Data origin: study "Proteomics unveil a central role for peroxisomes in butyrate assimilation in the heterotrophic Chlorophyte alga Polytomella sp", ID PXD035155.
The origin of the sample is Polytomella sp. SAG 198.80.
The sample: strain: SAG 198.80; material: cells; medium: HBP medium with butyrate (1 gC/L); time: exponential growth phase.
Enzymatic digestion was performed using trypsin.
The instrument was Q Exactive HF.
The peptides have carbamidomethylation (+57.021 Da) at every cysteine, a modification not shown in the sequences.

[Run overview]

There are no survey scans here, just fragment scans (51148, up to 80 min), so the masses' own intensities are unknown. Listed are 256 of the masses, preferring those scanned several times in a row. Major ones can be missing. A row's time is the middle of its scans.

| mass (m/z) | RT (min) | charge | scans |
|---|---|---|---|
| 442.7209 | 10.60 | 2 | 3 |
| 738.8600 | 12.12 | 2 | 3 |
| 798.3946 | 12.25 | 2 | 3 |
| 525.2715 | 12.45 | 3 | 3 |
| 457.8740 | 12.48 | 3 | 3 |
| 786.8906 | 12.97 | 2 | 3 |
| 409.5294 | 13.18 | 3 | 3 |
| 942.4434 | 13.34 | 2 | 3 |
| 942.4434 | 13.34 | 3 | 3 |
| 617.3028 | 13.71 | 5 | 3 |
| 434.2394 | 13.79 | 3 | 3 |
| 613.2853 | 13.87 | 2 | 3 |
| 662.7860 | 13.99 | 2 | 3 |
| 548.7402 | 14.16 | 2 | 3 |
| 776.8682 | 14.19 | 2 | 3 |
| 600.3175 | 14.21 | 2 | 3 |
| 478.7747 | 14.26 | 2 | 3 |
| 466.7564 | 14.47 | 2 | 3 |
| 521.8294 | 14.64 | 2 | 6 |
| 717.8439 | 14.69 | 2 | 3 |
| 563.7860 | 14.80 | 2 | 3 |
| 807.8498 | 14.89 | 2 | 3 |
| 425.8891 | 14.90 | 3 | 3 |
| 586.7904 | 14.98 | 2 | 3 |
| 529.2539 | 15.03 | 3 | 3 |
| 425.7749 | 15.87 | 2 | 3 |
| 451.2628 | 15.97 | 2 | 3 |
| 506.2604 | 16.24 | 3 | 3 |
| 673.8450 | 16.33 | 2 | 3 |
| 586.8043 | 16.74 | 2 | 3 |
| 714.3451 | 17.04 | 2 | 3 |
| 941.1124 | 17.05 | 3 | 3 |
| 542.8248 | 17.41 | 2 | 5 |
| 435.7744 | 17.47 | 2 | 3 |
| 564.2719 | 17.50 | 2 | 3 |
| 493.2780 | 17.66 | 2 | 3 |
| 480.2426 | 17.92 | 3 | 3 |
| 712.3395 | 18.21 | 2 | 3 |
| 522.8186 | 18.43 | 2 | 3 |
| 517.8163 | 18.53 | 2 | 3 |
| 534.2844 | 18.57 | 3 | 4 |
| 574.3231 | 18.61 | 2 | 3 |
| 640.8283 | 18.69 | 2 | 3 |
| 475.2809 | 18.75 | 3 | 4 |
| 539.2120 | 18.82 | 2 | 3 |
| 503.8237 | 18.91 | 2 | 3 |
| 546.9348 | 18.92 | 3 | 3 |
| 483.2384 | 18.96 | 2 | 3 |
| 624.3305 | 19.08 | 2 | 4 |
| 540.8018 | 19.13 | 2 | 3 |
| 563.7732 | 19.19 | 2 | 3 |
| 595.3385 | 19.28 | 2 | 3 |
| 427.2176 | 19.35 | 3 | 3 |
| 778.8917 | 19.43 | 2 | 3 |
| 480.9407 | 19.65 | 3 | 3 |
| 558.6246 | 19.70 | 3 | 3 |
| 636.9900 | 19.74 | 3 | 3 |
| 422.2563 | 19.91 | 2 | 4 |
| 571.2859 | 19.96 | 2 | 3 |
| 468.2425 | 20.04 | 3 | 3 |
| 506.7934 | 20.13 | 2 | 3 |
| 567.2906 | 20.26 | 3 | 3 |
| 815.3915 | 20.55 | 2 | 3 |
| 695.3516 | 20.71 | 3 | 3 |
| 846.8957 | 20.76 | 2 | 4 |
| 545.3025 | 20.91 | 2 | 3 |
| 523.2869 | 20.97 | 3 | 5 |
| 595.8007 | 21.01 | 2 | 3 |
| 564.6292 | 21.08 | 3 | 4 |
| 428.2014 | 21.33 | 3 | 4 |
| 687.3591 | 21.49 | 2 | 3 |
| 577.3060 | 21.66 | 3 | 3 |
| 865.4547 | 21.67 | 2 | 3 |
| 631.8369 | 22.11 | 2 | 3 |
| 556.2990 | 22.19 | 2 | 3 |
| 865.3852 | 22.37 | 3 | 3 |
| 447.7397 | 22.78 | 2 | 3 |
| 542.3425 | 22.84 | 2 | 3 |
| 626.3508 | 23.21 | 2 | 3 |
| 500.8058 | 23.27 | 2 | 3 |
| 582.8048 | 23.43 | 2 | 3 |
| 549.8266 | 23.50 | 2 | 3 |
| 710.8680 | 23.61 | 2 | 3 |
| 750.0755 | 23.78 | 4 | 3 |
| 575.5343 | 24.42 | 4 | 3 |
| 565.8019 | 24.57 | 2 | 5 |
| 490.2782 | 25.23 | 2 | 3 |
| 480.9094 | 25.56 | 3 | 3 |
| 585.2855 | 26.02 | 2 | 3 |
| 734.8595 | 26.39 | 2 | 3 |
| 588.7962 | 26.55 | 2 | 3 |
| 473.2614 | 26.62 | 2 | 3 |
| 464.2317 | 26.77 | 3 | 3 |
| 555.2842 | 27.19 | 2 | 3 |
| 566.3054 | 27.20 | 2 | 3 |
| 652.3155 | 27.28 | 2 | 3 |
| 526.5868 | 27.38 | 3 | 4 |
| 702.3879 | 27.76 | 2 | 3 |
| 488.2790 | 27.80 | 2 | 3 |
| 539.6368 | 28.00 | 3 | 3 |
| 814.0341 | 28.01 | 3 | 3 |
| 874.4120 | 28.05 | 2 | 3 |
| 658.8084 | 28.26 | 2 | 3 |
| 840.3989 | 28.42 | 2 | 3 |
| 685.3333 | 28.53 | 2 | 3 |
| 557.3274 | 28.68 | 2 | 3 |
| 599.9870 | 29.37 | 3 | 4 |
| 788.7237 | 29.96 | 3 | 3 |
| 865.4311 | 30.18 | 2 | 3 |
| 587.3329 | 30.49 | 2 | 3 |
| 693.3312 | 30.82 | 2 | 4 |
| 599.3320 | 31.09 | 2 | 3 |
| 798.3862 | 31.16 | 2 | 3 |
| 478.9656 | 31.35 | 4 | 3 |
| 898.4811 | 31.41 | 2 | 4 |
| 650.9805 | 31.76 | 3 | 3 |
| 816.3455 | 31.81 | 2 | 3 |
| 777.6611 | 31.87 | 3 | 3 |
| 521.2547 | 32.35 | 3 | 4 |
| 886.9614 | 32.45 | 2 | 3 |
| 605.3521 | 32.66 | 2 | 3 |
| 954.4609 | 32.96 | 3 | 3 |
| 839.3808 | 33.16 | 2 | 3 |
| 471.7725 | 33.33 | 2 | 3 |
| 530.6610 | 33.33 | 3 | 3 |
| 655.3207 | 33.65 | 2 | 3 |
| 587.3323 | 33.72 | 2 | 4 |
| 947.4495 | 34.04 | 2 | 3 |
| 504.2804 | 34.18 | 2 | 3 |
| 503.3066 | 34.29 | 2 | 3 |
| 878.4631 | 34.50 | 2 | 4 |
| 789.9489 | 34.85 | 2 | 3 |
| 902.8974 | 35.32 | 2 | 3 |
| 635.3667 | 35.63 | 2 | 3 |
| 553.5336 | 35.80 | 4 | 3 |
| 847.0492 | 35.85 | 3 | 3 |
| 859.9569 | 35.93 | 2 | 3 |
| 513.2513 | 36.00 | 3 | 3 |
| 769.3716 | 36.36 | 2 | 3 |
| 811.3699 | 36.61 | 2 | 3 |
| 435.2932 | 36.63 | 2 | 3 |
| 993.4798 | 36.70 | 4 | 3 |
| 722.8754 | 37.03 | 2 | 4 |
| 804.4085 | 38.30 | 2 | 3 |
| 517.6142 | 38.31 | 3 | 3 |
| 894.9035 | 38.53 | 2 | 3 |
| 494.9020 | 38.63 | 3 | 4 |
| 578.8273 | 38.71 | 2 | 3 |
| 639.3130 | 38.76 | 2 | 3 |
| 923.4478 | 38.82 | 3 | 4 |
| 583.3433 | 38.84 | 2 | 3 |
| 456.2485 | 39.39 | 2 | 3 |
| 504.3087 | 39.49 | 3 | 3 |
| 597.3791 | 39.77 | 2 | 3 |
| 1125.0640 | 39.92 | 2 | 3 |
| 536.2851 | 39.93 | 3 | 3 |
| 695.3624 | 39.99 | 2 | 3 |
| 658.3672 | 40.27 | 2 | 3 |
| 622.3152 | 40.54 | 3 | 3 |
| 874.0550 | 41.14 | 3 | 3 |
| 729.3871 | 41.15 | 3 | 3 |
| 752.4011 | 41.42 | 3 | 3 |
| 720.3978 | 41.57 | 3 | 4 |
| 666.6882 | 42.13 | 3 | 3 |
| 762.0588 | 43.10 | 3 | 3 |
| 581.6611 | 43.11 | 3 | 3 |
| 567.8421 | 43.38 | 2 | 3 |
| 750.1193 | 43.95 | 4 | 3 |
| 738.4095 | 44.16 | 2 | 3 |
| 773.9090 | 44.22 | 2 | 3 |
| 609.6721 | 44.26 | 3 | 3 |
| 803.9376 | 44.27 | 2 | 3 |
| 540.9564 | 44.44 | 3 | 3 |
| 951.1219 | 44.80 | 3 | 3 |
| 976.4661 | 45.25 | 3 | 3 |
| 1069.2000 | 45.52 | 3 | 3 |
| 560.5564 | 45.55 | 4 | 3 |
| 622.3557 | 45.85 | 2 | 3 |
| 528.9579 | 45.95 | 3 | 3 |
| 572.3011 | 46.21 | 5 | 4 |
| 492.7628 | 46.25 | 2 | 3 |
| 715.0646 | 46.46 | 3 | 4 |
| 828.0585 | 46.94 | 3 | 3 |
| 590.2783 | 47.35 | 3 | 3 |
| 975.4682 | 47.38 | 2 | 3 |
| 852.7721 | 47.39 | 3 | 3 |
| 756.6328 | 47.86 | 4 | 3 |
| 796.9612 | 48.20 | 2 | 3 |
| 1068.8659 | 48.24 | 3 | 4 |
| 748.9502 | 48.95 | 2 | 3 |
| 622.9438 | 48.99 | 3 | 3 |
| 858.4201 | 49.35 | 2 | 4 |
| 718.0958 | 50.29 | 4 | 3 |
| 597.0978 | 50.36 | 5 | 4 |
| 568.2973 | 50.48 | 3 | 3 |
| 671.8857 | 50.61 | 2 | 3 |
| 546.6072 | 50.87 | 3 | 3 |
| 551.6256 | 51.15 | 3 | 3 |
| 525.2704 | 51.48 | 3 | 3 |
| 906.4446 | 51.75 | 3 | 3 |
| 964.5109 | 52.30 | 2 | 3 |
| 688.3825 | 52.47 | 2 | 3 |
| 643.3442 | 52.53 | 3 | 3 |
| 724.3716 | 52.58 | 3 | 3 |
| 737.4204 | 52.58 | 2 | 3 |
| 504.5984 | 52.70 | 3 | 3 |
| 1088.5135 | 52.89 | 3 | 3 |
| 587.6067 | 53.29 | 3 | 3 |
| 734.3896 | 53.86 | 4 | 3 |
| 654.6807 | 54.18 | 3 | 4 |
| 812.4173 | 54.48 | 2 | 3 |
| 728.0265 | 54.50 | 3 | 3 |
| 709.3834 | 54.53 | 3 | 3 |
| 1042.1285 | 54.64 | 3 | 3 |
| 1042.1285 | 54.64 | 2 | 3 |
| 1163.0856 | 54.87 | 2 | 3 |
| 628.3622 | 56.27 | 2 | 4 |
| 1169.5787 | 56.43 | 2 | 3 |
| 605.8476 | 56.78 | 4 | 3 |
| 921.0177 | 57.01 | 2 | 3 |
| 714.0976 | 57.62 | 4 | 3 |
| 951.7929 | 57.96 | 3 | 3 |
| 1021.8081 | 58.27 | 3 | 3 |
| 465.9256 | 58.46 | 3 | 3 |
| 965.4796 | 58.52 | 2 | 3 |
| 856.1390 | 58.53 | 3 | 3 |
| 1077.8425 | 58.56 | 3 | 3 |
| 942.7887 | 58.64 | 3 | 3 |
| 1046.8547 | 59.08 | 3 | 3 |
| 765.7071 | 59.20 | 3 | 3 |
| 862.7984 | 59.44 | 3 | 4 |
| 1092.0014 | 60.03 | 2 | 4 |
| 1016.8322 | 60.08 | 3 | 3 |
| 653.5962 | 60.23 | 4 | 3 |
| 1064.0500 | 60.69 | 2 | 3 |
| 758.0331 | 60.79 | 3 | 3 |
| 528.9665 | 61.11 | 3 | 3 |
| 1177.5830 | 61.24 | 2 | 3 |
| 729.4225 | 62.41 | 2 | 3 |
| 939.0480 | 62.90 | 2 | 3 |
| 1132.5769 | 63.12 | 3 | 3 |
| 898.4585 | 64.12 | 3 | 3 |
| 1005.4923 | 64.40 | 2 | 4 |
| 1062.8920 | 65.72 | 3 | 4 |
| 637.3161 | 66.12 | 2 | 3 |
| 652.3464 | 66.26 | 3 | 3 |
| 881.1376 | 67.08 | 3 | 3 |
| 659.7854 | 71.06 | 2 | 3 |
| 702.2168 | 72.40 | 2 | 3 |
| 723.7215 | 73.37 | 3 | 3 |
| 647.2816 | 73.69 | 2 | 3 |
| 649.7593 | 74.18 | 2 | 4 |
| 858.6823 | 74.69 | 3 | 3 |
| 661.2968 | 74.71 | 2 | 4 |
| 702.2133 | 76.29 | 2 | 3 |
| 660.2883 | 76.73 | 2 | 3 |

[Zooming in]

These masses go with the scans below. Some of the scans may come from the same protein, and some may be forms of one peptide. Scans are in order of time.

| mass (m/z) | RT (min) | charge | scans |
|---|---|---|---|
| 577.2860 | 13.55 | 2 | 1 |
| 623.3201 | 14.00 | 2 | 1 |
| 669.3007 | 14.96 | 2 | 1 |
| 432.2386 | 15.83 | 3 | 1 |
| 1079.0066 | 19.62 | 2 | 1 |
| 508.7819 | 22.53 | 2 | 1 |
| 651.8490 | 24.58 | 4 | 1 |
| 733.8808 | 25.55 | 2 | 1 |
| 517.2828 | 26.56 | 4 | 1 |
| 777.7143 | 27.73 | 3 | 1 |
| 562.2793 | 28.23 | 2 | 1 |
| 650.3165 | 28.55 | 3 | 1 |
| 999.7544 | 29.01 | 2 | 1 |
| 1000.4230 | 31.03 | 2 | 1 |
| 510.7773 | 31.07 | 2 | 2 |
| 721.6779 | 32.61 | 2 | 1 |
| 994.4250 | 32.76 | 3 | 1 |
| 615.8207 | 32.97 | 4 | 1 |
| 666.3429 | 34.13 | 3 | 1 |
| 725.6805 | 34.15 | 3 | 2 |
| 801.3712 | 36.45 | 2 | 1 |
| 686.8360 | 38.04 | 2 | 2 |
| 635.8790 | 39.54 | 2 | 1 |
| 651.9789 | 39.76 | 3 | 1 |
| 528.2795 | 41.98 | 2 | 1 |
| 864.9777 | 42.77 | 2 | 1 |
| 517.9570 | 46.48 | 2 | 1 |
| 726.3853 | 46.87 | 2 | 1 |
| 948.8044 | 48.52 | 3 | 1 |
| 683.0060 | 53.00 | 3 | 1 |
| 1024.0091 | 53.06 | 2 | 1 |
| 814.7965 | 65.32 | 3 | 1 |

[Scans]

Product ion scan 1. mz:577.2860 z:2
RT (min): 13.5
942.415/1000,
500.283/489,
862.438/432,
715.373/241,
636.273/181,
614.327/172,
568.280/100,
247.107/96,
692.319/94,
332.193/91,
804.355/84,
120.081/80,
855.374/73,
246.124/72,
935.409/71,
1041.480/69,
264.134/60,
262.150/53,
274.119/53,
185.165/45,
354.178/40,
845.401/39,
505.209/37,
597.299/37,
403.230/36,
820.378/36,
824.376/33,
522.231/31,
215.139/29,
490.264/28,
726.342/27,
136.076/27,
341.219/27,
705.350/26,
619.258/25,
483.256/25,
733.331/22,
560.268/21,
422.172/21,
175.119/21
Labelled peaks: Imm-F = 120.081; Imm-Y = 136.076; a(2) = 264.134; b(2)-H2O = 274.119; y(3) = 332.193; PAGQ internal = 354.178; y(4) = 403.230; b(3)-NH3 = 422.172; y(5)-NH3 = 483.256; y(5) = 500.283; b(4)-H2O = 522.231; precursor-H2O(2+) = 568.280; y(6)-NH3 = 597.299; y(6) = 614.327; b(5)-H2O = 636.273; y(7) = 715.373; b(6)-H2O = 733.331; y(8) = 862.438
Likeliest peptide: QYFTNPAGQK
Conf.: confident
Source protein: Polyadenylate-binding protein (PPAR00522_LOCUS1012, A0A7S0UN68, Polytomella parva)

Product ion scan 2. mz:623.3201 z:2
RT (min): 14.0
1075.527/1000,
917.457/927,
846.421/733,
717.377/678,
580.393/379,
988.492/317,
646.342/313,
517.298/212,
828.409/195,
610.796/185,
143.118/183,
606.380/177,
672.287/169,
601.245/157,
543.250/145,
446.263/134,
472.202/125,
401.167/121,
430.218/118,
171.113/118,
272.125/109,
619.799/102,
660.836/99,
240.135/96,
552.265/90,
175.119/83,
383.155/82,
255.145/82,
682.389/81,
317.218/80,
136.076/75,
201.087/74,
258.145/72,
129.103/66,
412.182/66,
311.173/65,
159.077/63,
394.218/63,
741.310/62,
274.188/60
Labelled peaks: y(1)-H2O = 129.103; a(2) = 143.118; SA internal = 159.077; b(2) = 171.113; AE internal = 201.087; b(3)-H2O = 240.135; b(3) = 258.145; AAE internal = 272.125; b(4)-H2O = 311.173; y(3) = 317.218; AEAE internal = 401.167; y(4) = 446.263; y(5) = 517.298; y(6) = 646.342; y(7) = 717.377; y(8)-H2O = 828.409; y(8) = 846.421; y(9) = 917.457; y(10) = 988.492; y(11) = 1075.527
Likeliest peptide: AVSAAEAEAEAVK
Conf.: confident
Source protein: Major facilitator superfamily (MFS) profile domain-containing protein (PPAR00522_LOCUS13057, A0A7S0YI33, Polytomella parva)

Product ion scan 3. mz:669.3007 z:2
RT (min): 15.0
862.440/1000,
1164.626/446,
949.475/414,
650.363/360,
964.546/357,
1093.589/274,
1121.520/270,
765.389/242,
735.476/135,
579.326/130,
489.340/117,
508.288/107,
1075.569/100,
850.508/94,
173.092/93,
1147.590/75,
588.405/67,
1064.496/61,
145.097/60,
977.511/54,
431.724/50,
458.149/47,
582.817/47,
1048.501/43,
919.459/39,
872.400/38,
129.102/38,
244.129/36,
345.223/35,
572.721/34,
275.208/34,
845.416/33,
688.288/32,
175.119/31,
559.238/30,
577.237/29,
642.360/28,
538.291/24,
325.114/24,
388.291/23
Labelled peaks: y(1) = 175.119; y(3) = 345.223; y(8)(2+) = 431.724; b(5)-H2O = 458.149; y(4) = 508.288; y(5) = 579.326; y(6) = 650.363; y(7) = 765.389; y(8)-NH3 = 845.416; y(8) = 862.440; y(9) = 949.475; y(10) = 1064.496; y(11) = 1121.520
Likeliest peptide: ESGDSPDAAYGLR
Conf.: confident
Source protein: Major facilitator superfamily (MFS) profile domain-containing protein (PPAR00522_LOCUS13057, A0A7S0YI33, Polytomella parva)

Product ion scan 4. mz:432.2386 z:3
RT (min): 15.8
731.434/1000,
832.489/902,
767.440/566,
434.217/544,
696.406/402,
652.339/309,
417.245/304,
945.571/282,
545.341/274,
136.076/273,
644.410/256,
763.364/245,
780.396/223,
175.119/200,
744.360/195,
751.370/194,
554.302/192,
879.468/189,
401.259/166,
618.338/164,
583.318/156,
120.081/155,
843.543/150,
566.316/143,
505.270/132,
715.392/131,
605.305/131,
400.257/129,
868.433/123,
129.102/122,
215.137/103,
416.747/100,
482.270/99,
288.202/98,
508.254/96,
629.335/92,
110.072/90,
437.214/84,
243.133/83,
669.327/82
Labelled peaks: Imm-Y = 136.076; y(1) = 175.119; IT internal = 215.137; EI internal = 243.133; y(7)(2+) = 416.747; y(3) = 417.245; y(4) = 545.341; y(10)(2+) = 566.316; y(5) = 644.410; y(6) = 731.434; y(7) = 832.489; y(8) = 945.571
Likeliest peptide: YGEITSVKIER
Conf.: confident
Source protein: Polyadenylate-binding protein (PPAR00522_LOCUS1012, A0A7S0UN68, Polytomella parva)

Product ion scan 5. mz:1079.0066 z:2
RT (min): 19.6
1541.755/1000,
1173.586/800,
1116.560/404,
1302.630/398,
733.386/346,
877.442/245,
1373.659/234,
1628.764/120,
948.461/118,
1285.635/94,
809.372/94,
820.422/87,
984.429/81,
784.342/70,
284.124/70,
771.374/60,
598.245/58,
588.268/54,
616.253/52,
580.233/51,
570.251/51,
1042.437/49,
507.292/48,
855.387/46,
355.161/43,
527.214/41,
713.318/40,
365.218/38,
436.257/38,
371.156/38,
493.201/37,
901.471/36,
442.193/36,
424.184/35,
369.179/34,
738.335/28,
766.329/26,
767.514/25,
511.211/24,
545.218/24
Labelled peaks: PAD internal = 284.124; b(4) = 355.161; y(3) = 365.218; PAAE internal = 369.179; PADS internal = 371.156; b(5)-H2O = 424.184; y(4) = 436.257; b(5) = 442.193; y(5) = 507.292; b(6)-H2O = 511.211; PADSSS internal = 545.218; b(7)-H2O = 598.245; b(7) = 616.253; b(8) = 713.318; y(7) = 733.386; b(9)-H2O = 766.329; y(17)(2+) = 771.374; b(9) = 784.342; y(8) = 820.422; b(10) = 855.387; y(9) = 877.442; y(10) = 948.461; b(11) = 984.429; y(12) = 1116.560; y(13) = 1173.586; y(14) = 1302.630; y(15) = 1373.659; y(17) = 1541.755; y(18) = 1628.764
Likeliest peptide: APADSSSPAAEGPAAGSPEAAFAK
Conf.: confident
Source protein: tRNA-binding domain-containing protein (PPAR00522_LOCUS13356, A0A7S0YII0, Polytomella parva)

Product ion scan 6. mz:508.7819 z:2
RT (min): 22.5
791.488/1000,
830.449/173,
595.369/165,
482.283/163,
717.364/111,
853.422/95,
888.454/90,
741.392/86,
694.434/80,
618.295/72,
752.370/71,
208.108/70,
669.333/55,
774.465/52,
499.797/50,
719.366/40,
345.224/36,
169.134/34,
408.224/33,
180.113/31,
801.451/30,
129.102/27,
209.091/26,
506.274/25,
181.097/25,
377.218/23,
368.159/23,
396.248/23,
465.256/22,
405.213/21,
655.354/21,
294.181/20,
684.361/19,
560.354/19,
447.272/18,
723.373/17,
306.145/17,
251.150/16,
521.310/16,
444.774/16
Labelled peaks: y(1)-H2O = 129.102; y(2) = 294.181; y(3) = 408.224; y(4) = 521.310; y(5) = 684.361; b(6) = 723.373; y(6) = 741.392; b(7)-NH3 = 853.422; y(7) = 888.454
Likeliest peptide: KFGYINFK
Conf.: probable
Source protein: Polyadenylate-binding protein (PPAR00522_LOCUS1012, A0A7S0UN68, Polytomella parva)

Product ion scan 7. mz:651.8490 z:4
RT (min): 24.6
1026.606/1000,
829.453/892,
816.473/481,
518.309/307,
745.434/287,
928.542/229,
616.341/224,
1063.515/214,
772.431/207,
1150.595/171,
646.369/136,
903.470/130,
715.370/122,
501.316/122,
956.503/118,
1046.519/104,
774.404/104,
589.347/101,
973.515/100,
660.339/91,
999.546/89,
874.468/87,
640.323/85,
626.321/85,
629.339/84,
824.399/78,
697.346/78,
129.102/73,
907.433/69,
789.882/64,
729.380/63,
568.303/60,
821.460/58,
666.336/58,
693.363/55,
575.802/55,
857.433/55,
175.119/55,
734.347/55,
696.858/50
Labelled peaks: y(1) = 175.119; y(4) = 518.309; y(5)-NH3 = 629.339; y(5) = 646.369; b(6) = 660.339; y(6) = 745.434; b(14)(2+) = 789.882; y(7) = 816.473; y(9) = 1026.606
Likeliest peptide: KAM[Oxidation]EALNNKDFDGKPLAVQPFVR
Conf.: probable
Source protein: Polyadenylate-binding protein (PPAR00522_LOCUS1012, A0A7S0UN68, Polytomella parva)

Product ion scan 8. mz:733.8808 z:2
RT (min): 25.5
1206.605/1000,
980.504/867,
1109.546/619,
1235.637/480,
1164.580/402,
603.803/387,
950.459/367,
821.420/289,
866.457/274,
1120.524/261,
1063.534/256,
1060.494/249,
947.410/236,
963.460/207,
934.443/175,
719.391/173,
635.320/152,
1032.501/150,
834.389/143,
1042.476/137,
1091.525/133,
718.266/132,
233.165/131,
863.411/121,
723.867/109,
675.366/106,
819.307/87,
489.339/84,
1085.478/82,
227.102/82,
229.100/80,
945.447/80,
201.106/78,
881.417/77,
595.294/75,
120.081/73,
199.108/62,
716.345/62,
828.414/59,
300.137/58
Labelled peaks: Imm-F = 120.081; PE-CO internal = 199.108; PE internal = 227.102; a(2) = 233.165; y(4) = 489.339; y(10)-NH3(2+) = 595.294; y(10)(2+) = 603.803; PENFDD internal = 718.266; y(6) = 719.391; y(7) = 866.457; y(8) = 980.504; y(9)-H2O = 1091.525; y(9) = 1109.546; y(10) = 1206.605
Likeliest peptide: FLPENFDDTKLK
Conf.: confident
Source protein: Polyadenylate-binding protein (PPAR00522_LOCUS1012, A0A7S0UN68, Polytomella parva)

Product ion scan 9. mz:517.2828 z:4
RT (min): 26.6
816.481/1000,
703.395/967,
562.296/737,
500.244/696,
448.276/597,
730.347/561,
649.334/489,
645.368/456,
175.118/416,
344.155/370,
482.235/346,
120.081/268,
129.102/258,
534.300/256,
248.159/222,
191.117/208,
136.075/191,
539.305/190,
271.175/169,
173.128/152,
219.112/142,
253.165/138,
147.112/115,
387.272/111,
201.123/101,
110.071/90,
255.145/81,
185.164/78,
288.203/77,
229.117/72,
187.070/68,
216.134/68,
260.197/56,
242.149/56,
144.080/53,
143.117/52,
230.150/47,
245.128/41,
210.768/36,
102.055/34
Labelled peaks: Imm-E = 102.055; y(1)-H2O = 129.102; Imm-Y = 136.075; y(1) = 147.112; y(2)-H2O = 230.150; y(2) = 248.159; b(2)-NH3 = 253.165; y(4) = 448.276; b(8)(2+) = 482.235; a(4) = 534.300; b(4) = 562.296; y(12)(2+) = 645.368; b(5) = 649.334
Likeliest peptide: IRYESQDASKLDLVSLTK
Conf.: probable
Source protein: Limiting CO2-inducible protein B/C beta carbonyic anhydrase domain-containing protein (PPAR00522_LOCUS7207, A0A7S0YBD0, Polytomella parva)

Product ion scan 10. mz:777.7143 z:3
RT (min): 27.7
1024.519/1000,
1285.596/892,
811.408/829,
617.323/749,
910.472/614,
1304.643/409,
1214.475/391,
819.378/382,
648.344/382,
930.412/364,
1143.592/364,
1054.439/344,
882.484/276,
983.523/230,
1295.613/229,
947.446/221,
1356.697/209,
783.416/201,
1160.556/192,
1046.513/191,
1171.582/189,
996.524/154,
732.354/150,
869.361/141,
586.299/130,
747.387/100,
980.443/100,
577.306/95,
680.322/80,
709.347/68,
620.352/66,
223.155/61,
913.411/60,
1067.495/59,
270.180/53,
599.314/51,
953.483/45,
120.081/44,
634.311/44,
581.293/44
Labelled peaks: Imm-F = 120.081; b(5) = 577.306; b(10)(2+) = 586.299; y(6)-H2O = 599.314; y(6) = 617.323; a(6) = 620.352; b(11)-H2O(2+) = 634.311; b(6) = 648.344; y(7) = 732.354; a(7) = 783.416; b(7) = 811.408; y(8) = 819.378; a(8) = 882.484; b(8) = 910.472; y(9)-NH3 = 930.412; y(9) = 947.446; a(9) = 996.524; b(9) = 1024.519; y(10) = 1046.513; a(10) = 1143.592; y(11) = 1160.556; b(10) = 1171.582
Likeliest peptide: RSLGYAYVNFNVQSDPSSAQK
Conf.: confident
Source protein: Polyadenylate-binding protein (PPAR00522_LOCUS1012, A0A7S0UN68, Polytomella parva)

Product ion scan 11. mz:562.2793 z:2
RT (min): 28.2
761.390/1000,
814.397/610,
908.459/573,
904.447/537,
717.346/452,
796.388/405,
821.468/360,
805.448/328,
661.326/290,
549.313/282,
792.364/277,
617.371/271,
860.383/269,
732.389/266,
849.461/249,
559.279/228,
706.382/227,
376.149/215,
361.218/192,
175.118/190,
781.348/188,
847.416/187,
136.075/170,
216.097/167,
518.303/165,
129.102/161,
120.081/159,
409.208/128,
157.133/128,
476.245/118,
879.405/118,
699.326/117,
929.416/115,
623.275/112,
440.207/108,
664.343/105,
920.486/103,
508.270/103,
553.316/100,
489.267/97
Labelled peaks: Imm-F = 120.081; y(1) = 175.118; b(2) = 216.097; y(4) = 549.313; y(5) = 664.343; y(6) = 761.390; y(7) = 908.459
Likeliest peptide: SQFPDVQFR
Conf.: confident
Source protein: Uncharacterized protein (PPAR00522_LOCUS6147, A0A7S0YGV5, Polytomella parva)

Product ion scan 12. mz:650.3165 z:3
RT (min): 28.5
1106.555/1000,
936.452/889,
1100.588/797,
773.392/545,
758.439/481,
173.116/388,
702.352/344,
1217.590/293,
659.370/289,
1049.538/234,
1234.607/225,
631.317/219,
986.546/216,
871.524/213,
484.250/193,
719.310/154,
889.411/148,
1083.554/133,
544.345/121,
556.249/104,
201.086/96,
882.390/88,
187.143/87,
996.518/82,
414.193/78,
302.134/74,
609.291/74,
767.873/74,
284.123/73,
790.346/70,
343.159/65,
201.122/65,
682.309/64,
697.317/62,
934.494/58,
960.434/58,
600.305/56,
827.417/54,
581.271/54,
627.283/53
Labelled peaks: b(2) = 201.086; y(2)-NH3 = 201.122; b(3)-H2O = 284.123; b(3) = 302.134; y(4) = 484.250; y(5) = 631.317; b(7)-H2O = 697.317; y(6) = 702.352; y(14)(2+) = 767.873; y(7) = 773.392; b(9)-H2O = 882.390; y(8) = 936.452; y(9) = 1049.538; y(10) = 1106.555; y(11)-NH3 = 1217.590; y(11) = 1234.607
Likeliest peptide: AETIDGQQGLYAAFHEAK
Conf.: confident
Source protein: Polyadenylate-binding protein (PPAR00522_LOCUS1012, A0A7S0UN68, Polytomella parva)
Likely also present: TVNDLVDAAGVVK (2+), giving y(6) = 544.345; y(7) = 659.370; y(8) = 758.439; y(9) = 871.524; y(10) = 986.546; y(11) = 1100.588

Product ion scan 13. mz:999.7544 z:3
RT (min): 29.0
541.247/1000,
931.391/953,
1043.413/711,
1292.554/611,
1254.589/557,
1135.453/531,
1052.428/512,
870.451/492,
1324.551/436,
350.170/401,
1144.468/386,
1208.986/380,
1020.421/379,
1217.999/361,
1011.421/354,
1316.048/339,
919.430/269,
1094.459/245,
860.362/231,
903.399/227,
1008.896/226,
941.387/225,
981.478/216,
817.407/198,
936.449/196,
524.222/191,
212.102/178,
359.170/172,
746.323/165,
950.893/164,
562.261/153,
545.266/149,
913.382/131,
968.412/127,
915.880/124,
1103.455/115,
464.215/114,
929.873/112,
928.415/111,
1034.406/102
Labelled peaks: PN internal = 212.102; y(3) = 350.170; y(4) = 464.215; y(5)-H2O = 545.266; b(6) = 746.323; b(7) = 860.362; a(8) = 903.399; b(8)-H2O = 913.382; b(16)(2+) = 929.873; b(8) = 931.391; y(9) = 981.478; b(18)(2+) = 1008.896; b(9)-NH3 = 1011.421; b(19)-H2O(2+) = 1043.413; b(19)(2+) = 1052.428; b(21)-H2O(2+) = 1135.453; b(21)(2+) = 1144.468; b(22)-H2O(2+) = 1208.986; b(22)(2+) = 1217.999; b(24)-NH3(2+) = 1316.048; b(24)(2+) = 1324.551
Likeliest peptide: EMDRDVNAPNM[Oxidation]ETSDHSASPSFVNPSF
Conf.: probable
Source protein: Limiting CO2-inducible protein B/C beta carbonyic anhydrase domain-containing protein (PPAR00522_LOCUS7207, A0A7S0YBD0, Polytomella parva)

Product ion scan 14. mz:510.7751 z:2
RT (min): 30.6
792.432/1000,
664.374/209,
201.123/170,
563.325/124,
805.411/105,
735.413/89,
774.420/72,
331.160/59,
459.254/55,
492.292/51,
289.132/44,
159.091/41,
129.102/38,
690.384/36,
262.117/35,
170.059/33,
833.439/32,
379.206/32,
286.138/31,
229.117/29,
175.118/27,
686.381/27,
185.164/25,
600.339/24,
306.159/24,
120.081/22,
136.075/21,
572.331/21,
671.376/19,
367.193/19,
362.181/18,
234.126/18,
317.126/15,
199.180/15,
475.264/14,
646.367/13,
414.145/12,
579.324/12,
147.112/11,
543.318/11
Labelled peaks: Imm-F = 120.081; y(1) = 175.118; a(2) = 201.123; b(2) = 229.117; b(3) = 286.138; y(3)-NH3 = 362.181; y(3) = 379.206; y(4)-NH3 = 475.264; y(4) = 492.292; y(5) = 563.325; y(6)-H2O = 646.367; y(6) = 664.374; y(7) = 735.413; y(8)-H2O = 774.420; y(8) = 792.432
Likeliest peptide: DIGATALGFR
Conf.: confident
Source protein: Uncharacterized protein (PPAR00522_LOCUS6147, A0A7S0YGV5, Polytomella parva)

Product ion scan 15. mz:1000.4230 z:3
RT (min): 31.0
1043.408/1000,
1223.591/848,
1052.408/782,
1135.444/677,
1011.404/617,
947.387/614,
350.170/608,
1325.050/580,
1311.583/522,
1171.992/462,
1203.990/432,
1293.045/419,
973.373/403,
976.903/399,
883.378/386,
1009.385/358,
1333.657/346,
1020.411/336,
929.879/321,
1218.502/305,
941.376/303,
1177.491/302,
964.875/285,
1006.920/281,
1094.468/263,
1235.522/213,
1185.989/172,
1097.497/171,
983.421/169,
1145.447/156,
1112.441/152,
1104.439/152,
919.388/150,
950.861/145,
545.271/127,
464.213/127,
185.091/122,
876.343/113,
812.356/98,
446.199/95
Labelled peaks: y(3) = 350.170; y(4)-H2O = 446.199; y(4) = 464.213; y(5)-H2O = 545.271; b(7)-CH4SO = 812.356; b(7) = 876.343; a(8) = 919.388; b(16)(2+) = 929.879; b(8) = 947.387; b(17)-NH3(2+) = 964.875; b(17)(2+) = 973.373; b(19)-H2O(2+) = 1043.408; b(19)(2+) = 1052.408; b(21)-H2O(2+) = 1135.444
Likeliest peptide: EM[Oxidation]DRDVNAPNMETSDHSASPSFVNPSF picked at isotope +2
Conf.: likely
Lower-ranked matches: EM[Oxidation]DRDVNAPN[Deamidated]METSDHSASPSFVNPSF picked at isotope +1, unlikely
The 1 Da shift has two readings: isotope or deamidation.
Source protein: Limiting CO2-inducible protein B/C beta carbonyic anhydrase domain-containing protein (PPAR00522_LOCUS7207, A0A7S0YBD0, Polytomella parva)

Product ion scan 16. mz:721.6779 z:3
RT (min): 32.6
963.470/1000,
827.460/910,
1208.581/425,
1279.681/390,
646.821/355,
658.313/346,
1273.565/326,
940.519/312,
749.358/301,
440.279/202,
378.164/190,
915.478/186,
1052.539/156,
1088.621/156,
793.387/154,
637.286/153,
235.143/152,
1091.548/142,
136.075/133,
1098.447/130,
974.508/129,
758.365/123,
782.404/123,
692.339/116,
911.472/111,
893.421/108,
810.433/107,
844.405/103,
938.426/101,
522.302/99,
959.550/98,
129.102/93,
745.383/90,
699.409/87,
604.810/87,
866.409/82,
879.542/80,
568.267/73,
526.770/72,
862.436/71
Labelled peaks: y(1)-H2O = 129.102; Imm-Y = 136.075; a(2) = 235.143; b(3) = 378.164; PGGENI internal = 568.267; y(11)(2+) = 604.810; y(14)(2+) = 793.387; y(8)-NH3 = 810.433; y(8) = 827.460; y(16)(2+) = 893.421; y(11) = 1208.581
Likeliest peptide: VYDVTDYVDEHPGGENILK
Conf.: possible
Source protein: Cytochrome b5 heme-binding domain-containing protein (PPAR00522_LOCUS14506, A0A7S0VCC7, Polytomella parva), if the peptide is right

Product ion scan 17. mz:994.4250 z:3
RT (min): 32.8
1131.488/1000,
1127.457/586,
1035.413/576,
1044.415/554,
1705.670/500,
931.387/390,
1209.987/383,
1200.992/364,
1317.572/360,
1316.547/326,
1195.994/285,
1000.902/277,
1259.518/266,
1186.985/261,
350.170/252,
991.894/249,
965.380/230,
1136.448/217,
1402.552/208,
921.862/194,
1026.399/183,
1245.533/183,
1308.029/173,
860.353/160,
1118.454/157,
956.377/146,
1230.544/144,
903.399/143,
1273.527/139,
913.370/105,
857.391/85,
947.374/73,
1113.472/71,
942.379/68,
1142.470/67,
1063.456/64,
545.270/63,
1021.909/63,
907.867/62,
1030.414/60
Against scan 13, this peptide measures about 15.99 Da lighter. Shared peaks include that scan's b(7), b(8) and y(3). Moved by the same mass, divided by the ion's charge: that scan's b(16)(2+) to 921.862, b(18)(2+) to 1000.902, b(19)(2+) to 1044.415, b(22)(2+) to 1209.987, b(24)(2+) to 1316.547.
Labelled peaks: y(3) = 350.170; y(5)-H2O = 545.270; b(7) = 860.353; b(8)-H2O = 913.370; b(16)(2+) = 921.862; b(8) = 931.387; b(17)-H2O(2+) = 956.377; b(17)(2+) = 965.380; b(18)-H2O(2+) = 991.894; b(18)(2+) = 1000.902; b(19)-H2O(2+) = 1035.413; b(19)(2+) = 1044.415; y(21)(2+) = 1118.454; b(21)-H2O(2+) = 1127.457; b(21)(2+) = 1136.448; b(10) = 1142.470; b(22)-H2O(2+) = 1200.992; b(22)(2+) = 1209.987; a(11) = 1245.533; b(23)(2+) = 1259.518; b(11) = 1273.527; b(24)-NH3(2+) = 1308.029; b(24)(2+) = 1316.547; b(12) = 1402.552; b(15) = 1705.670
Likeliest peptide: EMDRDVNAPNMETSDHSASPSFVNPSF
Conf.: confident
Source protein: Limiting CO2-inducible protein B/C beta carbonyic anhydrase domain-containing protein (PPAR00522_LOCUS7207, A0A7S0YBD0, Polytomella parva)

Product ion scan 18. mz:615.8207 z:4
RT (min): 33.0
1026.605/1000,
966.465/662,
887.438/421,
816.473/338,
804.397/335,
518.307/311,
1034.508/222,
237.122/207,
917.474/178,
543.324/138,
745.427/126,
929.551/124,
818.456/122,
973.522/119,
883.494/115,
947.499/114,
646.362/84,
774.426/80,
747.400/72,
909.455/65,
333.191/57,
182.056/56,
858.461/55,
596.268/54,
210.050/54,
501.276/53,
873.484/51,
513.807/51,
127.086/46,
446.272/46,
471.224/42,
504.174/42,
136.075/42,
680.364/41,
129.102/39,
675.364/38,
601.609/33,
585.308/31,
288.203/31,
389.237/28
Compared with scan 7, the neutral mass is about 144.11 Da lighter. Recurring here: scan 7's y(4), y(5), y(6), y(7) and y(9).
Labelled peaks: y(4)-NH3 = 501.276; y(9)(2+) = 513.807; y(4) = 518.307; y(5) = 646.362; y(6) = 745.427; y(7) = 816.473; y(8) = 929.551; y(9) = 1026.605
Likeliest peptide: AMEALNNKDFDGKPLAVQPFVR
Conf.: probable
Source protein: Polyadenylate-binding protein (PPAR00522_LOCUS1012, A0A7S0UN68, Polytomella parva)

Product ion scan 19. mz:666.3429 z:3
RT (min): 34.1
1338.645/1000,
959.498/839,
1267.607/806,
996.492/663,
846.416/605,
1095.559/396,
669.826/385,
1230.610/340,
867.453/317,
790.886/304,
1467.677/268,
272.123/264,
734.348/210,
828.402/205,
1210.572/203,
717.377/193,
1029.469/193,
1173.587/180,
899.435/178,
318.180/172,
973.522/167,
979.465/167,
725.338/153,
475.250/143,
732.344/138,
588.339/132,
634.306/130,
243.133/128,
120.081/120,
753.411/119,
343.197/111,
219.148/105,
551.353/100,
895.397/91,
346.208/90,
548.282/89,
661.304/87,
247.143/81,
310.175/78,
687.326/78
Labelled peaks: Imm-F = 120.081; FV-CO internal = 219.148; LE internal = 243.133; FV internal = 247.143; GDV internal = 272.123; y(2) = 310.175; b(3) = 318.180; y(9)(2+) = 548.282; y(4) = 551.353; y(11)(2+) = 634.306; y(12)-NH3(2+) = 661.304; y(12)(2+) = 669.826; y(13)-H2O(2+) = 725.338; y(13)(2+) = 734.348; y(6) = 753.411; y(14)(2+) = 790.886; y(7) = 867.453; y(8)-NH3 = 979.465; y(8) = 996.492; y(9) = 1095.559; y(10) = 1210.572; y(11) = 1267.607; y(12) = 1338.645; y(13) = 1467.677
Likeliest peptide: VAFVLEAGDVENSDKLYK
Conf.: confident
Source protein: tRNA-binding domain-containing protein (PPAR00522_LOCUS13356, A0A7S0YII0, Polytomella parva)

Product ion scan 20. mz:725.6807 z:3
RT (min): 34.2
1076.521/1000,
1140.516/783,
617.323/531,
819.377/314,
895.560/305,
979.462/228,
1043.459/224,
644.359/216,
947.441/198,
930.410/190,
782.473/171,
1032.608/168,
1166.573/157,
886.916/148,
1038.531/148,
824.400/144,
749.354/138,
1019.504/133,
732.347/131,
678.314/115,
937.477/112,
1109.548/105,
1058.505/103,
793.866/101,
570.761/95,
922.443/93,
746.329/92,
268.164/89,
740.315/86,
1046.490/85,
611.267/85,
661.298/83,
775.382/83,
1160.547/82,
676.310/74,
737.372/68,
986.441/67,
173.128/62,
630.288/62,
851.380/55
Against scan 10, the neutral mass is about 156.10 Da lighter. Shared peaks include that scan's y(6), y(7), y(8), y(9), y(10) and y(11).
Labelled peaks: a(2) = 173.128; y(6) = 617.323; y(7) = 732.347; y(8) = 819.377; b(8)-NH3 = 851.380; y(9)-NH3 = 930.410; y(9) = 947.441; y(10) = 1046.490; y(11) = 1160.547
Likeliest peptide: SLGYAYVNFNVQSDPSSAQK
Conf.: probable
Source protein: Polyadenylate-binding protein (PPAR00522_LOCUS1012, A0A7S0UN68, Polytomella parva)

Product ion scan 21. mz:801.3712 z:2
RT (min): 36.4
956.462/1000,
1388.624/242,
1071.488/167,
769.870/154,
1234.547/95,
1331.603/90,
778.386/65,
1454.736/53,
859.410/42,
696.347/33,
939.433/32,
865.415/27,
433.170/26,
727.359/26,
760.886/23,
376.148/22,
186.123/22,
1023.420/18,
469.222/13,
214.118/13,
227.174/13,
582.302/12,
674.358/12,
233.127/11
Labelled peaks: a(2) = 186.123; b(2) = 214.118; PYD internal = 376.148; GPYD internal = 433.170; y(3) = 469.222; y(4) = 582.302; y(5) = 696.347; y(6) = 859.410; y(7)-NH3 = 939.433; y(7) = 956.462; y(8) = 1071.488; y(9) = 1234.547; y(10) = 1331.603; y(11) = 1388.624
Likeliest peptide: NVGPYDPYNLYMR
Conf.: confident
Source protein: Limiting CO2-inducible protein B/C beta carbonyic anhydrase domain-containing protein (PPAR00522_LOCUS7207, A0A7S0YBD0, Polytomella parva)

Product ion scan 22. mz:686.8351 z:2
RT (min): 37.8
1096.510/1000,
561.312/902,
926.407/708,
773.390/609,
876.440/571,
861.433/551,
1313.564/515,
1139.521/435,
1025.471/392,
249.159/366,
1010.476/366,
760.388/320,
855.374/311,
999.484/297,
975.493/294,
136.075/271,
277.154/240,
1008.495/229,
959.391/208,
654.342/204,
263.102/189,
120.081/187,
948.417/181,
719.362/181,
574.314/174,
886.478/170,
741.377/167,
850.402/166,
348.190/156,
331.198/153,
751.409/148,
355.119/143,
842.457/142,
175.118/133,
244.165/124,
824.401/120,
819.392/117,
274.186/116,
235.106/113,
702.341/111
Labelled peaks: Imm-F = 120.081; a(2) = 235.106; b(2) = 263.102; y(5) = 574.314; y(6) = 760.388; y(7) = 861.433
Likeliest peptide: FDTFTWAEVQK picked at isotope +1
Conf.: likely
Source protein: Cytochrome b5 heme-binding domain-containing protein (PPAR00522_LOCUS14506, A0A7S0VCC7, Polytomella parva), if the peptide is right

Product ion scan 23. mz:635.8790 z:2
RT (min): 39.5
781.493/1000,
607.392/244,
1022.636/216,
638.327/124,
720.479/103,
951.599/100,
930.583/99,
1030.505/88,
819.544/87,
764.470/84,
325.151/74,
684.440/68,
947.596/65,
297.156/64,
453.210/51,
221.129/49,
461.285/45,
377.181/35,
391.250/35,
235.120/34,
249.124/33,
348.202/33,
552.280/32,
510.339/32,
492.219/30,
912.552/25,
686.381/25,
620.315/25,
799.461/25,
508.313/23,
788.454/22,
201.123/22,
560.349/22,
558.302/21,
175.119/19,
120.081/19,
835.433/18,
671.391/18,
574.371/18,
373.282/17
Labelled peaks: Imm-F = 120.081; y(1) = 175.119; SI internal = 201.123; a(2) = 221.129; b(2) = 249.124; b(4) = 377.181; y(7)(2+) = 391.250; PPSII internal = 508.313; y(6) = 684.440; y(7)-NH3 = 764.470; y(7) = 781.493; y(9) = 951.599; y(10) = 1022.636
Likeliest peptide: TFAGIPPSIIVR
Conf.: confident
Source protein: Limiting CO2-inducible protein B/C beta carbonyic anhydrase domain-containing protein (PPAR00522_LOCUS7207, A0A7S0YBD0, Polytomella parva)

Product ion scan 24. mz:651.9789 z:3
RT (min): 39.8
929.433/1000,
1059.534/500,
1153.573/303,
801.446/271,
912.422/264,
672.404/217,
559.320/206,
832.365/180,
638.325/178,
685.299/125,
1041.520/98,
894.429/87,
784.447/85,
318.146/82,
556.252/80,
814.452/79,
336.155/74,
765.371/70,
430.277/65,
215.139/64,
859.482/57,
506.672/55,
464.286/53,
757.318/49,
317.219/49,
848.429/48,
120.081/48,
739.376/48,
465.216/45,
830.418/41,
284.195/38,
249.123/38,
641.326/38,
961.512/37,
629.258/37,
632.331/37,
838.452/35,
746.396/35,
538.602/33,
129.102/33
Labelled peaks: Imm-F = 120.081; a(2) = 129.102; y(7)(2+) = 465.216; y(4) = 556.252; y(5) = 685.299; b(8)-H2O = 765.371; y(6) = 832.365; b(9)-CH4SO = 848.429; b(9)-H2O = 894.429; b(9) = 912.422; y(7) = 929.433; b(10)-CH4SO = 961.512
Likeliest peptide: GVHGAM[Oxidation]LTEIPFEYMSR
Conf.: probable
Source protein: Limiting CO2-inducible protein B/C beta carbonyic anhydrase domain-containing protein (PPAR00522_LOCUS7207, A0A7S0YBD0, Polytomella parva)
Likely also present: ELEEEIEALAR (2+), giving y(4) = 430.277; y(5) = 559.320; y(6) = 672.404; y(7) = 801.446; y(9) = 1059.534

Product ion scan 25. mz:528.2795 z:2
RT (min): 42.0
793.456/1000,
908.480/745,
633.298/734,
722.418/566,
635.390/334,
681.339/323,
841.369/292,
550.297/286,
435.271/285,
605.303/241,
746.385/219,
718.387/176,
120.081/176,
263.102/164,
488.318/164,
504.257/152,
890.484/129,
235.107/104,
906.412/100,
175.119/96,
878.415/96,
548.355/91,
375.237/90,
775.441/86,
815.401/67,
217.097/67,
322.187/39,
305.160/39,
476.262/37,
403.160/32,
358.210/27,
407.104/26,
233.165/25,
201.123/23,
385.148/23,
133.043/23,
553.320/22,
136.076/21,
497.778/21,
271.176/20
Labelled peaks: Imm-F = 120.081; y(1) = 175.119; LS internal = 201.123; a(2) = 235.107; b(2) = 263.102; y(2)-NH3 = 271.176; y(3)-NH3 = 358.210; y(3) = 375.237; b(4)-H2O = 403.160; y(4) = 488.318; y(5) = 635.390; y(6) = 722.418; y(7)-H2O = 775.441; y(7) = 793.456; y(8) = 908.480
Likeliest peptide: FDASFLSLR
Conf.: confident
Source protein: Major facilitator superfamily (MFS) profile domain-containing protein (PPAR00522_LOCUS13057, A0A7S0YI33, Polytomella parva)

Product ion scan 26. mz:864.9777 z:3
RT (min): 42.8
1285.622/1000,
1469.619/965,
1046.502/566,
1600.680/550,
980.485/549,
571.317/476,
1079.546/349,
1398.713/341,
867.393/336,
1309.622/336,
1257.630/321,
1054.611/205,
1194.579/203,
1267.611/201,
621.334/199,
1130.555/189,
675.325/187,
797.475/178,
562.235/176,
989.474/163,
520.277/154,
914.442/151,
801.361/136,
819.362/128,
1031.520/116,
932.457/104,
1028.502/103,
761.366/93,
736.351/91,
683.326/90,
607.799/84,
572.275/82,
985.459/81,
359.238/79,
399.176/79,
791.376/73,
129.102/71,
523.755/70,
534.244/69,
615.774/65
Labelled peaks: none
Likeliest peptide: unidentified

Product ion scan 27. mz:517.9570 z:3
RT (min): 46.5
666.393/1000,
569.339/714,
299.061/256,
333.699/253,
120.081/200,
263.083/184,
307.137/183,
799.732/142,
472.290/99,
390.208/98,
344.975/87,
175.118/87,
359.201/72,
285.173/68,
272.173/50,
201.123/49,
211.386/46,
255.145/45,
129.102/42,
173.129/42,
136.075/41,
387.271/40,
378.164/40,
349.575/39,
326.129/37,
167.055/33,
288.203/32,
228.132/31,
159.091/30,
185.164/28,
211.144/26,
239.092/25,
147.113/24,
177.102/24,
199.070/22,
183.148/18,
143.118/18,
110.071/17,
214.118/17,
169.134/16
Labelled peaks: a(2) = 173.129; y(1) = 175.118; IP-CO internal = 183.148; b(2) = 201.123; IP internal = 211.144; VN internal = 214.118; y(4)-NH3(2+) = 228.132; y(2)-NH3 = 255.145; y(2) = 272.173; y(5)(2+) = 285.173; y(6)(2+) = 333.699; y(3) = 359.201; y(4) = 472.290; y(5) = 569.339; y(6) = 666.393
Likeliest peptide: TVVNLDMIPPLSPR
Conf.: confident
Source protein: Limiting CO2-inducible protein B/C beta carbonyic anhydrase domain-containing protein (PPAR00522_LOCUS7207, A0A7S0YBD0, Polytomella parva)

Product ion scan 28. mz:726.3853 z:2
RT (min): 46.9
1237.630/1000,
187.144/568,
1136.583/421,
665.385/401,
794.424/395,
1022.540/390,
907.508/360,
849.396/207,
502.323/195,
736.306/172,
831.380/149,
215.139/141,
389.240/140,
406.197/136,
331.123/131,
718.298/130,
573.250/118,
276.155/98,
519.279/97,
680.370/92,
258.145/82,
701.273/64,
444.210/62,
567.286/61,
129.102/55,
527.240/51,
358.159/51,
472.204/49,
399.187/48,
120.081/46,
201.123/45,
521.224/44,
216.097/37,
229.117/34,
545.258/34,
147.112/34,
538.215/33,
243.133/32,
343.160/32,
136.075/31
Labelled peaks: y(1)-H2O = 129.102; Imm-Y = 136.075; y(1) = 147.112; a(2) = 187.144; DL-CO internal = 201.123; b(2) = 215.139; TN internal = 216.097; DL internal = 229.117; LE internal = 243.133; y(2)-H2O = 258.145; y(2) = 276.155; TND internal = 331.123; NDL internal = 343.160; DLE internal = 358.159; y(3) = 389.240; LEY internal = 406.197; ITND internal = 444.210; NDLE internal = 472.204; y(4) = 502.323; LEYL internal = 519.279; DLEY internal = 521.224; b(5)-H2O = 527.240; b(5) = 545.258; y(5) = 665.385; y(6) = 794.424; y(7) = 907.508; y(8) = 1022.540; y(9) = 1136.583; y(10) = 1237.630
Likeliest peptide: TITNDLEYLIEK
Conf.: confident
Source protein: Limiting CO2-inducible protein B/C beta carbonyic anhydrase domain-containing protein (PPAR00522_LOCUS7207, A0A7S0YBD0, Polytomella parva)

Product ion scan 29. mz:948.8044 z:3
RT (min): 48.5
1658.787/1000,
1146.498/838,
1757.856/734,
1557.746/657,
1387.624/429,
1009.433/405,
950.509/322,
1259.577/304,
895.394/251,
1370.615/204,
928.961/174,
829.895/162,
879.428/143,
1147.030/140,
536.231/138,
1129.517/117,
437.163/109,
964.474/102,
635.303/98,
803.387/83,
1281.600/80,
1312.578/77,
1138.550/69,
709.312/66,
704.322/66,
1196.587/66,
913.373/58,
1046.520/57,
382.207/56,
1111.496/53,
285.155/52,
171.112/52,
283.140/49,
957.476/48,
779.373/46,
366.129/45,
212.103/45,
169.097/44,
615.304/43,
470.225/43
Labelled peaks: PA internal = 169.097; b(2) = 171.112; NP internal = 212.103; NPA internal = 283.140; b(3) = 285.155; SDY internal = 366.129; b(4) = 382.207; SDYA internal = 437.163; PAVSD internal = 470.225; y(6) = 709.312; y(13)(2+) = 779.373; y(14)(2+) = 829.895; y(15)(2+) = 879.428; y(7) = 895.394; y(16)(2+) = 928.961; y(17)(2+) = 964.474; y(8) = 1009.433; y(20)-NH3(2+) = 1138.550; y(9) = 1146.498; y(20)(2+) = 1147.030; y(21)(2+) = 1196.587; y(10) = 1259.577; y(11)-NH3 = 1370.615; y(11) = 1387.624; y(13) = 1557.746; y(14) = 1658.787; y(15) = 1757.856
Likeliest peptide: AVNPAVSDYAVVTGIQIHNWCSDLSK
Conf.: confident
Source protein: Limiting CO2-inducible protein B/C beta carbonyic anhydrase domain-containing protein (PPAR00522_LOCUS7207, A0A7S0YBD0, Polytomella parva)

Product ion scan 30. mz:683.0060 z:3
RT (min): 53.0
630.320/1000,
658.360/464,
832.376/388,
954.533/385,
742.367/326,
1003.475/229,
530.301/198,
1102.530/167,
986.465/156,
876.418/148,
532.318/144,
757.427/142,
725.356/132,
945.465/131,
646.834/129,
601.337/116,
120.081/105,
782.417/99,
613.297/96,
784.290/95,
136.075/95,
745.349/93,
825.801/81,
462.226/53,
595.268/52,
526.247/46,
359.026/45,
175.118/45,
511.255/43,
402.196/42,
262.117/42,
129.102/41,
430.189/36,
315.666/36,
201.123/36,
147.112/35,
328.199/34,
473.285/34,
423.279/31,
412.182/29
Labelled peaks: Imm-F = 120.081; y(1)-H2O = 129.102; y(1) = 147.112; LS internal = 201.123; FN internal = 262.117; y(6)(2+) = 315.666; a(5) = 402.196; b(5)-H2O = 412.182; b(5) = 430.189; y(4) = 462.226; b(6)-H2O = 511.255; y(6)-NH3 = 613.297; y(6) = 630.320; b(8)-NH3 = 725.356; b(8) = 742.367; y(7) = 745.349; y(8) = 832.376; y(9) = 945.465; b(10)-NH3 = 986.465; b(10) = 1003.475
Likeliest peptide: SN[Deamidated]GGIVNVFNVLSDPANNSK
Conf.: probable
Source protein: Major facilitator superfamily (MFS) profile domain-containing protein (PPAR00522_LOCUS13057, A0A7S0YI33, Polytomella parva)

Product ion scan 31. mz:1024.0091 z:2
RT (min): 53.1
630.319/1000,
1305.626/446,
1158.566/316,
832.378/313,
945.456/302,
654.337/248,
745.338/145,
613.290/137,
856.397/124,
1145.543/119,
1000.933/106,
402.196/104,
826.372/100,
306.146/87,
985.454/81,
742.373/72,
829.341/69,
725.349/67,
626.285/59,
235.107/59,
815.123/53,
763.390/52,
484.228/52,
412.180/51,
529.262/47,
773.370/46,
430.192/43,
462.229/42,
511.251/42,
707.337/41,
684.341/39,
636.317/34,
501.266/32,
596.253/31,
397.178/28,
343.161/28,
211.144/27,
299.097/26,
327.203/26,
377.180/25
Same neutral mass as scan 30, in a different charge state and at about the same time. Shared peaks include that scan's b(5), b(8), y(4), y(6), y(7), y(8) and y(9).
Labelled peaks: b(4)-H2O = 299.097; IVN internal = 327.203; N[Deamidated]GGI internal = 343.161; PANN internal = 397.178; a(5) = 402.196; b(5)-H2O = 412.180; b(5) = 430.192; y(4) = 462.229; a(6) = 501.266; b(6)-H2O = 511.251; b(6) = 529.262; y(6)-NH3 = 613.290; b(7)-NH3 = 626.285; y(6) = 630.319; b(8)-NH3 = 725.349; b(8) = 742.373; y(7) = 745.338; y(8) = 832.378; y(9) = 945.456; y(11) = 1158.566; y(12) = 1305.626
Likeliest peptide: SN[Deamidated]GGIVNVFNVLSDPANNSK
Conf.: probable
Source protein: Major facilitator superfamily (MFS) profile domain-containing protein (PPAR00522_LOCUS13057, A0A7S0YI33, Polytomella parva)

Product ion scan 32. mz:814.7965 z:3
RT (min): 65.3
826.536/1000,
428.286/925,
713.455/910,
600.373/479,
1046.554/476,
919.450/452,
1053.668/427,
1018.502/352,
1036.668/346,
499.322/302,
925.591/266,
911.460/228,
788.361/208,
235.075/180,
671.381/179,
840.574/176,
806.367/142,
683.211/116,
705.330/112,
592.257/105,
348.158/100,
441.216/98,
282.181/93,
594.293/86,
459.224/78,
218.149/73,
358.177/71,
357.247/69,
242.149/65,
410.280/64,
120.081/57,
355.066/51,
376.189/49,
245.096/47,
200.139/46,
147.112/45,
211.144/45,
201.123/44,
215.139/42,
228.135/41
Labelled peaks: y(1) = 147.112; y(2)-H2O = 200.139; y(2)-NH3 = 201.123; LP internal = 211.144; LT internal = 215.139; y(2) = 218.149; QV internal = 228.135; b(2) = 235.075; IQ internal = 242.149; PM[Oxidation] internal = 245.096; APL internal = 282.181; b(3) = 348.158; M[Oxidation]LP internal = 358.177; y(4) = 428.286; PM[Oxidation]LT internal = 459.224; y(5) = 499.322; y(6) = 600.373; PM[Oxidation]LTLV internal = 671.381; b(6) = 705.330; y(7) = 713.455; b(7)-H2O = 788.361; b(7) = 806.367; y(8) = 826.536; b(8) = 919.450; y(10) = 1053.668
Likeliest peptide: SM[Oxidation]LPM[Oxidation]LTLVNSGIQVLLTAPLAK
Conf.: confident
Source protein: Major facilitator superfamily (MFS) profile domain-containing protein (PPAR00522_LOCUS13057, A0A7S0YI33, Polytomella parva)

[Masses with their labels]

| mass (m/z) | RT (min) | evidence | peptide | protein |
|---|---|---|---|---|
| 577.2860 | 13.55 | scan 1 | QYFTNPAGQK | Polyadenylate-binding protein (A0A7S0UN68) |
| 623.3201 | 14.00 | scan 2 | AVSAAEAEAEAVK | Major facilitator superfamily (MFS) profile domain-containing protein (A0A7S0YI33) |
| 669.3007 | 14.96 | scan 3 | ESGDSPDAAYGLR | Major facilitator superfamily (MFS) profile domain-containing protein (A0A7S0YI33) |
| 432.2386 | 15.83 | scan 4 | YGEITSVKIER | Polyadenylate-binding protein (A0A7S0UN68) |
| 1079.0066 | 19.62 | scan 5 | APADSSSPAAEGPAAGSPEAAFAK | tRNA-binding domain-containing protein (A0A7S0YII0) |
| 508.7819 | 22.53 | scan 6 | KFGYINFK | Polyadenylate-binding protein (A0A7S0UN68) |
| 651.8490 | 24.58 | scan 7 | KAM[Oxidation]EALNNKDFDGKPLAVQPFVR | Polyadenylate-binding protein (A0A7S0UN68) |
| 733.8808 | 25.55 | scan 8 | FLPENFDDTKLK | Polyadenylate-binding protein (A0A7S0UN68) |
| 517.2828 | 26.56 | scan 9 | IRYESQDASKLDLVSLTK | Limiting CO2-inducible protein B/C beta carbonyic anhydrase domain-containing protein (A0A7S0YBD0) |
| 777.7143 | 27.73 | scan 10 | RSLGYAYVNFNVQSDPSSAQK | Polyadenylate-binding protein (A0A7S0UN68) |
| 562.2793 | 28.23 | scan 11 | SQFPDVQFR | Uncharacterized protein (A0A7S0YGV5) |
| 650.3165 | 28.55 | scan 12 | AETIDGQQGLYAAFHEAK | Polyadenylate-binding protein (A0A7S0UN68) |
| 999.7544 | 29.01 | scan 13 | EMDRDVNAPNM[Oxidation]ETSDHSASPSFVNPSF | Limiting CO2-inducible protein B/C beta carbonyic anhydrase domain-containing protein (A0A7S0YBD0) |
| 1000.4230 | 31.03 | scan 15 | EM[Oxidation]DRDVNAPNMETSDHSASPSFVNPSF picked at isotope +2 (uncertain) | Limiting CO2-inducible protein B/C beta carbonyic anhydrase domain-containing protein (A0A7S0YBD0) |
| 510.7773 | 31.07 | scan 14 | DIGATALGFR | Uncharacterized protein (A0A7S0YGV5) |
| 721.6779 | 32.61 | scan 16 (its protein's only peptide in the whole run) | VYDVTDYVDEHPGGENILK (uncertain) | Cytochrome b5 heme-binding domain-containing protein (A0A7S0VCC7), if the peptide is right (rests on one peptide) |
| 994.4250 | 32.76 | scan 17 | EMDRDVNAPNMETSDHSASPSFVNPSF | Limiting CO2-inducible protein B/C beta carbonyic anhydrase domain-containing protein (A0A7S0YBD0) |
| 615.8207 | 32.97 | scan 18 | AMEALNNKDFDGKPLAVQPFVR | Polyadenylate-binding protein (A0A7S0UN68) |
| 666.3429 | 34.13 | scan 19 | VAFVLEAGDVENSDKLYK | tRNA-binding domain-containing protein (A0A7S0YII0) |
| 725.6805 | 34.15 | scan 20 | SLGYAYVNFNVQSDPSSAQK | Polyadenylate-binding protein (A0A7S0UN68) |
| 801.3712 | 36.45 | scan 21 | NVGPYDPYNLYMR | Limiting CO2-inducible protein B/C beta carbonyic anhydrase domain-containing protein (A0A7S0YBD0) |
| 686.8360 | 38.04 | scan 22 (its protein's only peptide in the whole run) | FDTFTWAEVQK picked at isotope +1 (uncertain) | Cytochrome b5 heme-binding domain-containing protein (A0A7S0VCC7), if the peptide is right (rests on one peptide) |
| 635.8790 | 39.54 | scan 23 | TFAGIPPSIIVR | Limiting CO2-inducible protein B/C beta carbonyic anhydrase domain-containing protein (A0A7S0YBD0) |
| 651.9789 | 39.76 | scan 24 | GVHGAM[Oxidation]LTEIPFEYMSR | Limiting CO2-inducible protein B/C beta carbonyic anhydrase domain-containing protein (A0A7S0YBD0) |
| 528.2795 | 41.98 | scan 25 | FDASFLSLR | Major facilitator superfamily (MFS) profile domain-containing protein (A0A7S0YI33) |
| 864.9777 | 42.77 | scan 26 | unknown | - |
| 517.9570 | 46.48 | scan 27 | TVVNLDMIPPLSPR | Limiting CO2-inducible protein B/C beta carbonyic anhydrase domain-containing protein (A0A7S0YBD0) |
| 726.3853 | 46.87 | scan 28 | TITNDLEYLIEK | Limiting CO2-inducible protein B/C beta carbonyic anhydrase domain-containing protein (A0A7S0YBD0) |
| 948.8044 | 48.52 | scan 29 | AVNPAVSDYAVVTGIQIHNWCSDLSK | Limiting CO2-inducible protein B/C beta carbonyic anhydrase domain-containing protein (A0A7S0YBD0) |
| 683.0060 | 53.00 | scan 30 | SN[Deamidated]GGIVNVFNVLSDPANNSK | Major facilitator superfamily (MFS) profile domain-containing protein (A0A7S0YI33) |
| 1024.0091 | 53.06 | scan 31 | SN[Deamidated]GGIVNVFNVLSDPANNSK | Major facilitator superfamily (MFS) profile domain-containing protein (A0A7S0YI33) |
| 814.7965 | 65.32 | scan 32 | SM[Oxidation]LPM[Oxidation]LTLVNSGIQVLLTAPLAK | Major facilitator superfamily (MFS) profile domain-containing protein (A0A7S0YI33) |

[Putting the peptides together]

- Scans 1, 4, 6, 7, 8, 10, 12, 18 and 20: 9 peptides of Polyadenylate-binding protein (PPAR00522_LOCUS1012, A0A7S0UN68, Polytomella parva). These scans cover residues 77-97, 184-206, 240-250, 258-265, 279-296, 327-338 and 481-490 of its 646 residues.
- Scans 2, 3, 25, 30, 31 and 32: 5 peptides of Major facilitator superfamily (MFS) profile domain-containing protein (PPAR00522_LOCUS13057, A0A7S0YI33, Polytomella parva). These scans cover residues 80-99, 229-241, 315-327, 360-368 and 376-398 of its 555 residues.
- Scans 5 and 19: 2 peptides of tRNA-binding domain-containing protein (PPAR00522_LOCUS13356, A0A7S0YII0, Polytomella parva). These scans cover residues 77-100 and 105-122 of its 265 residues.
- Scans 9, 13, 15, 17, 21, 23, 24, 27, 28 and 29: 8 peptides of Limiting CO2-inducible protein B/C beta carbonyic anhydrase domain-containing protein (PPAR00522_LOCUS7207, A0A7S0YBD0, Polytomella parva). These scans cover residues 49-61, 239-256, 261-298, 321-334, 343-371 and 429-455 of its 455 residues.
- Scans 11 and 14: 2 peptides of Uncharacterized protein (PPAR00522_LOCUS6147, A0A7S0YGV5, Polytomella parva). These scans cover residues 85-93 and 268-277 of its 317 residues.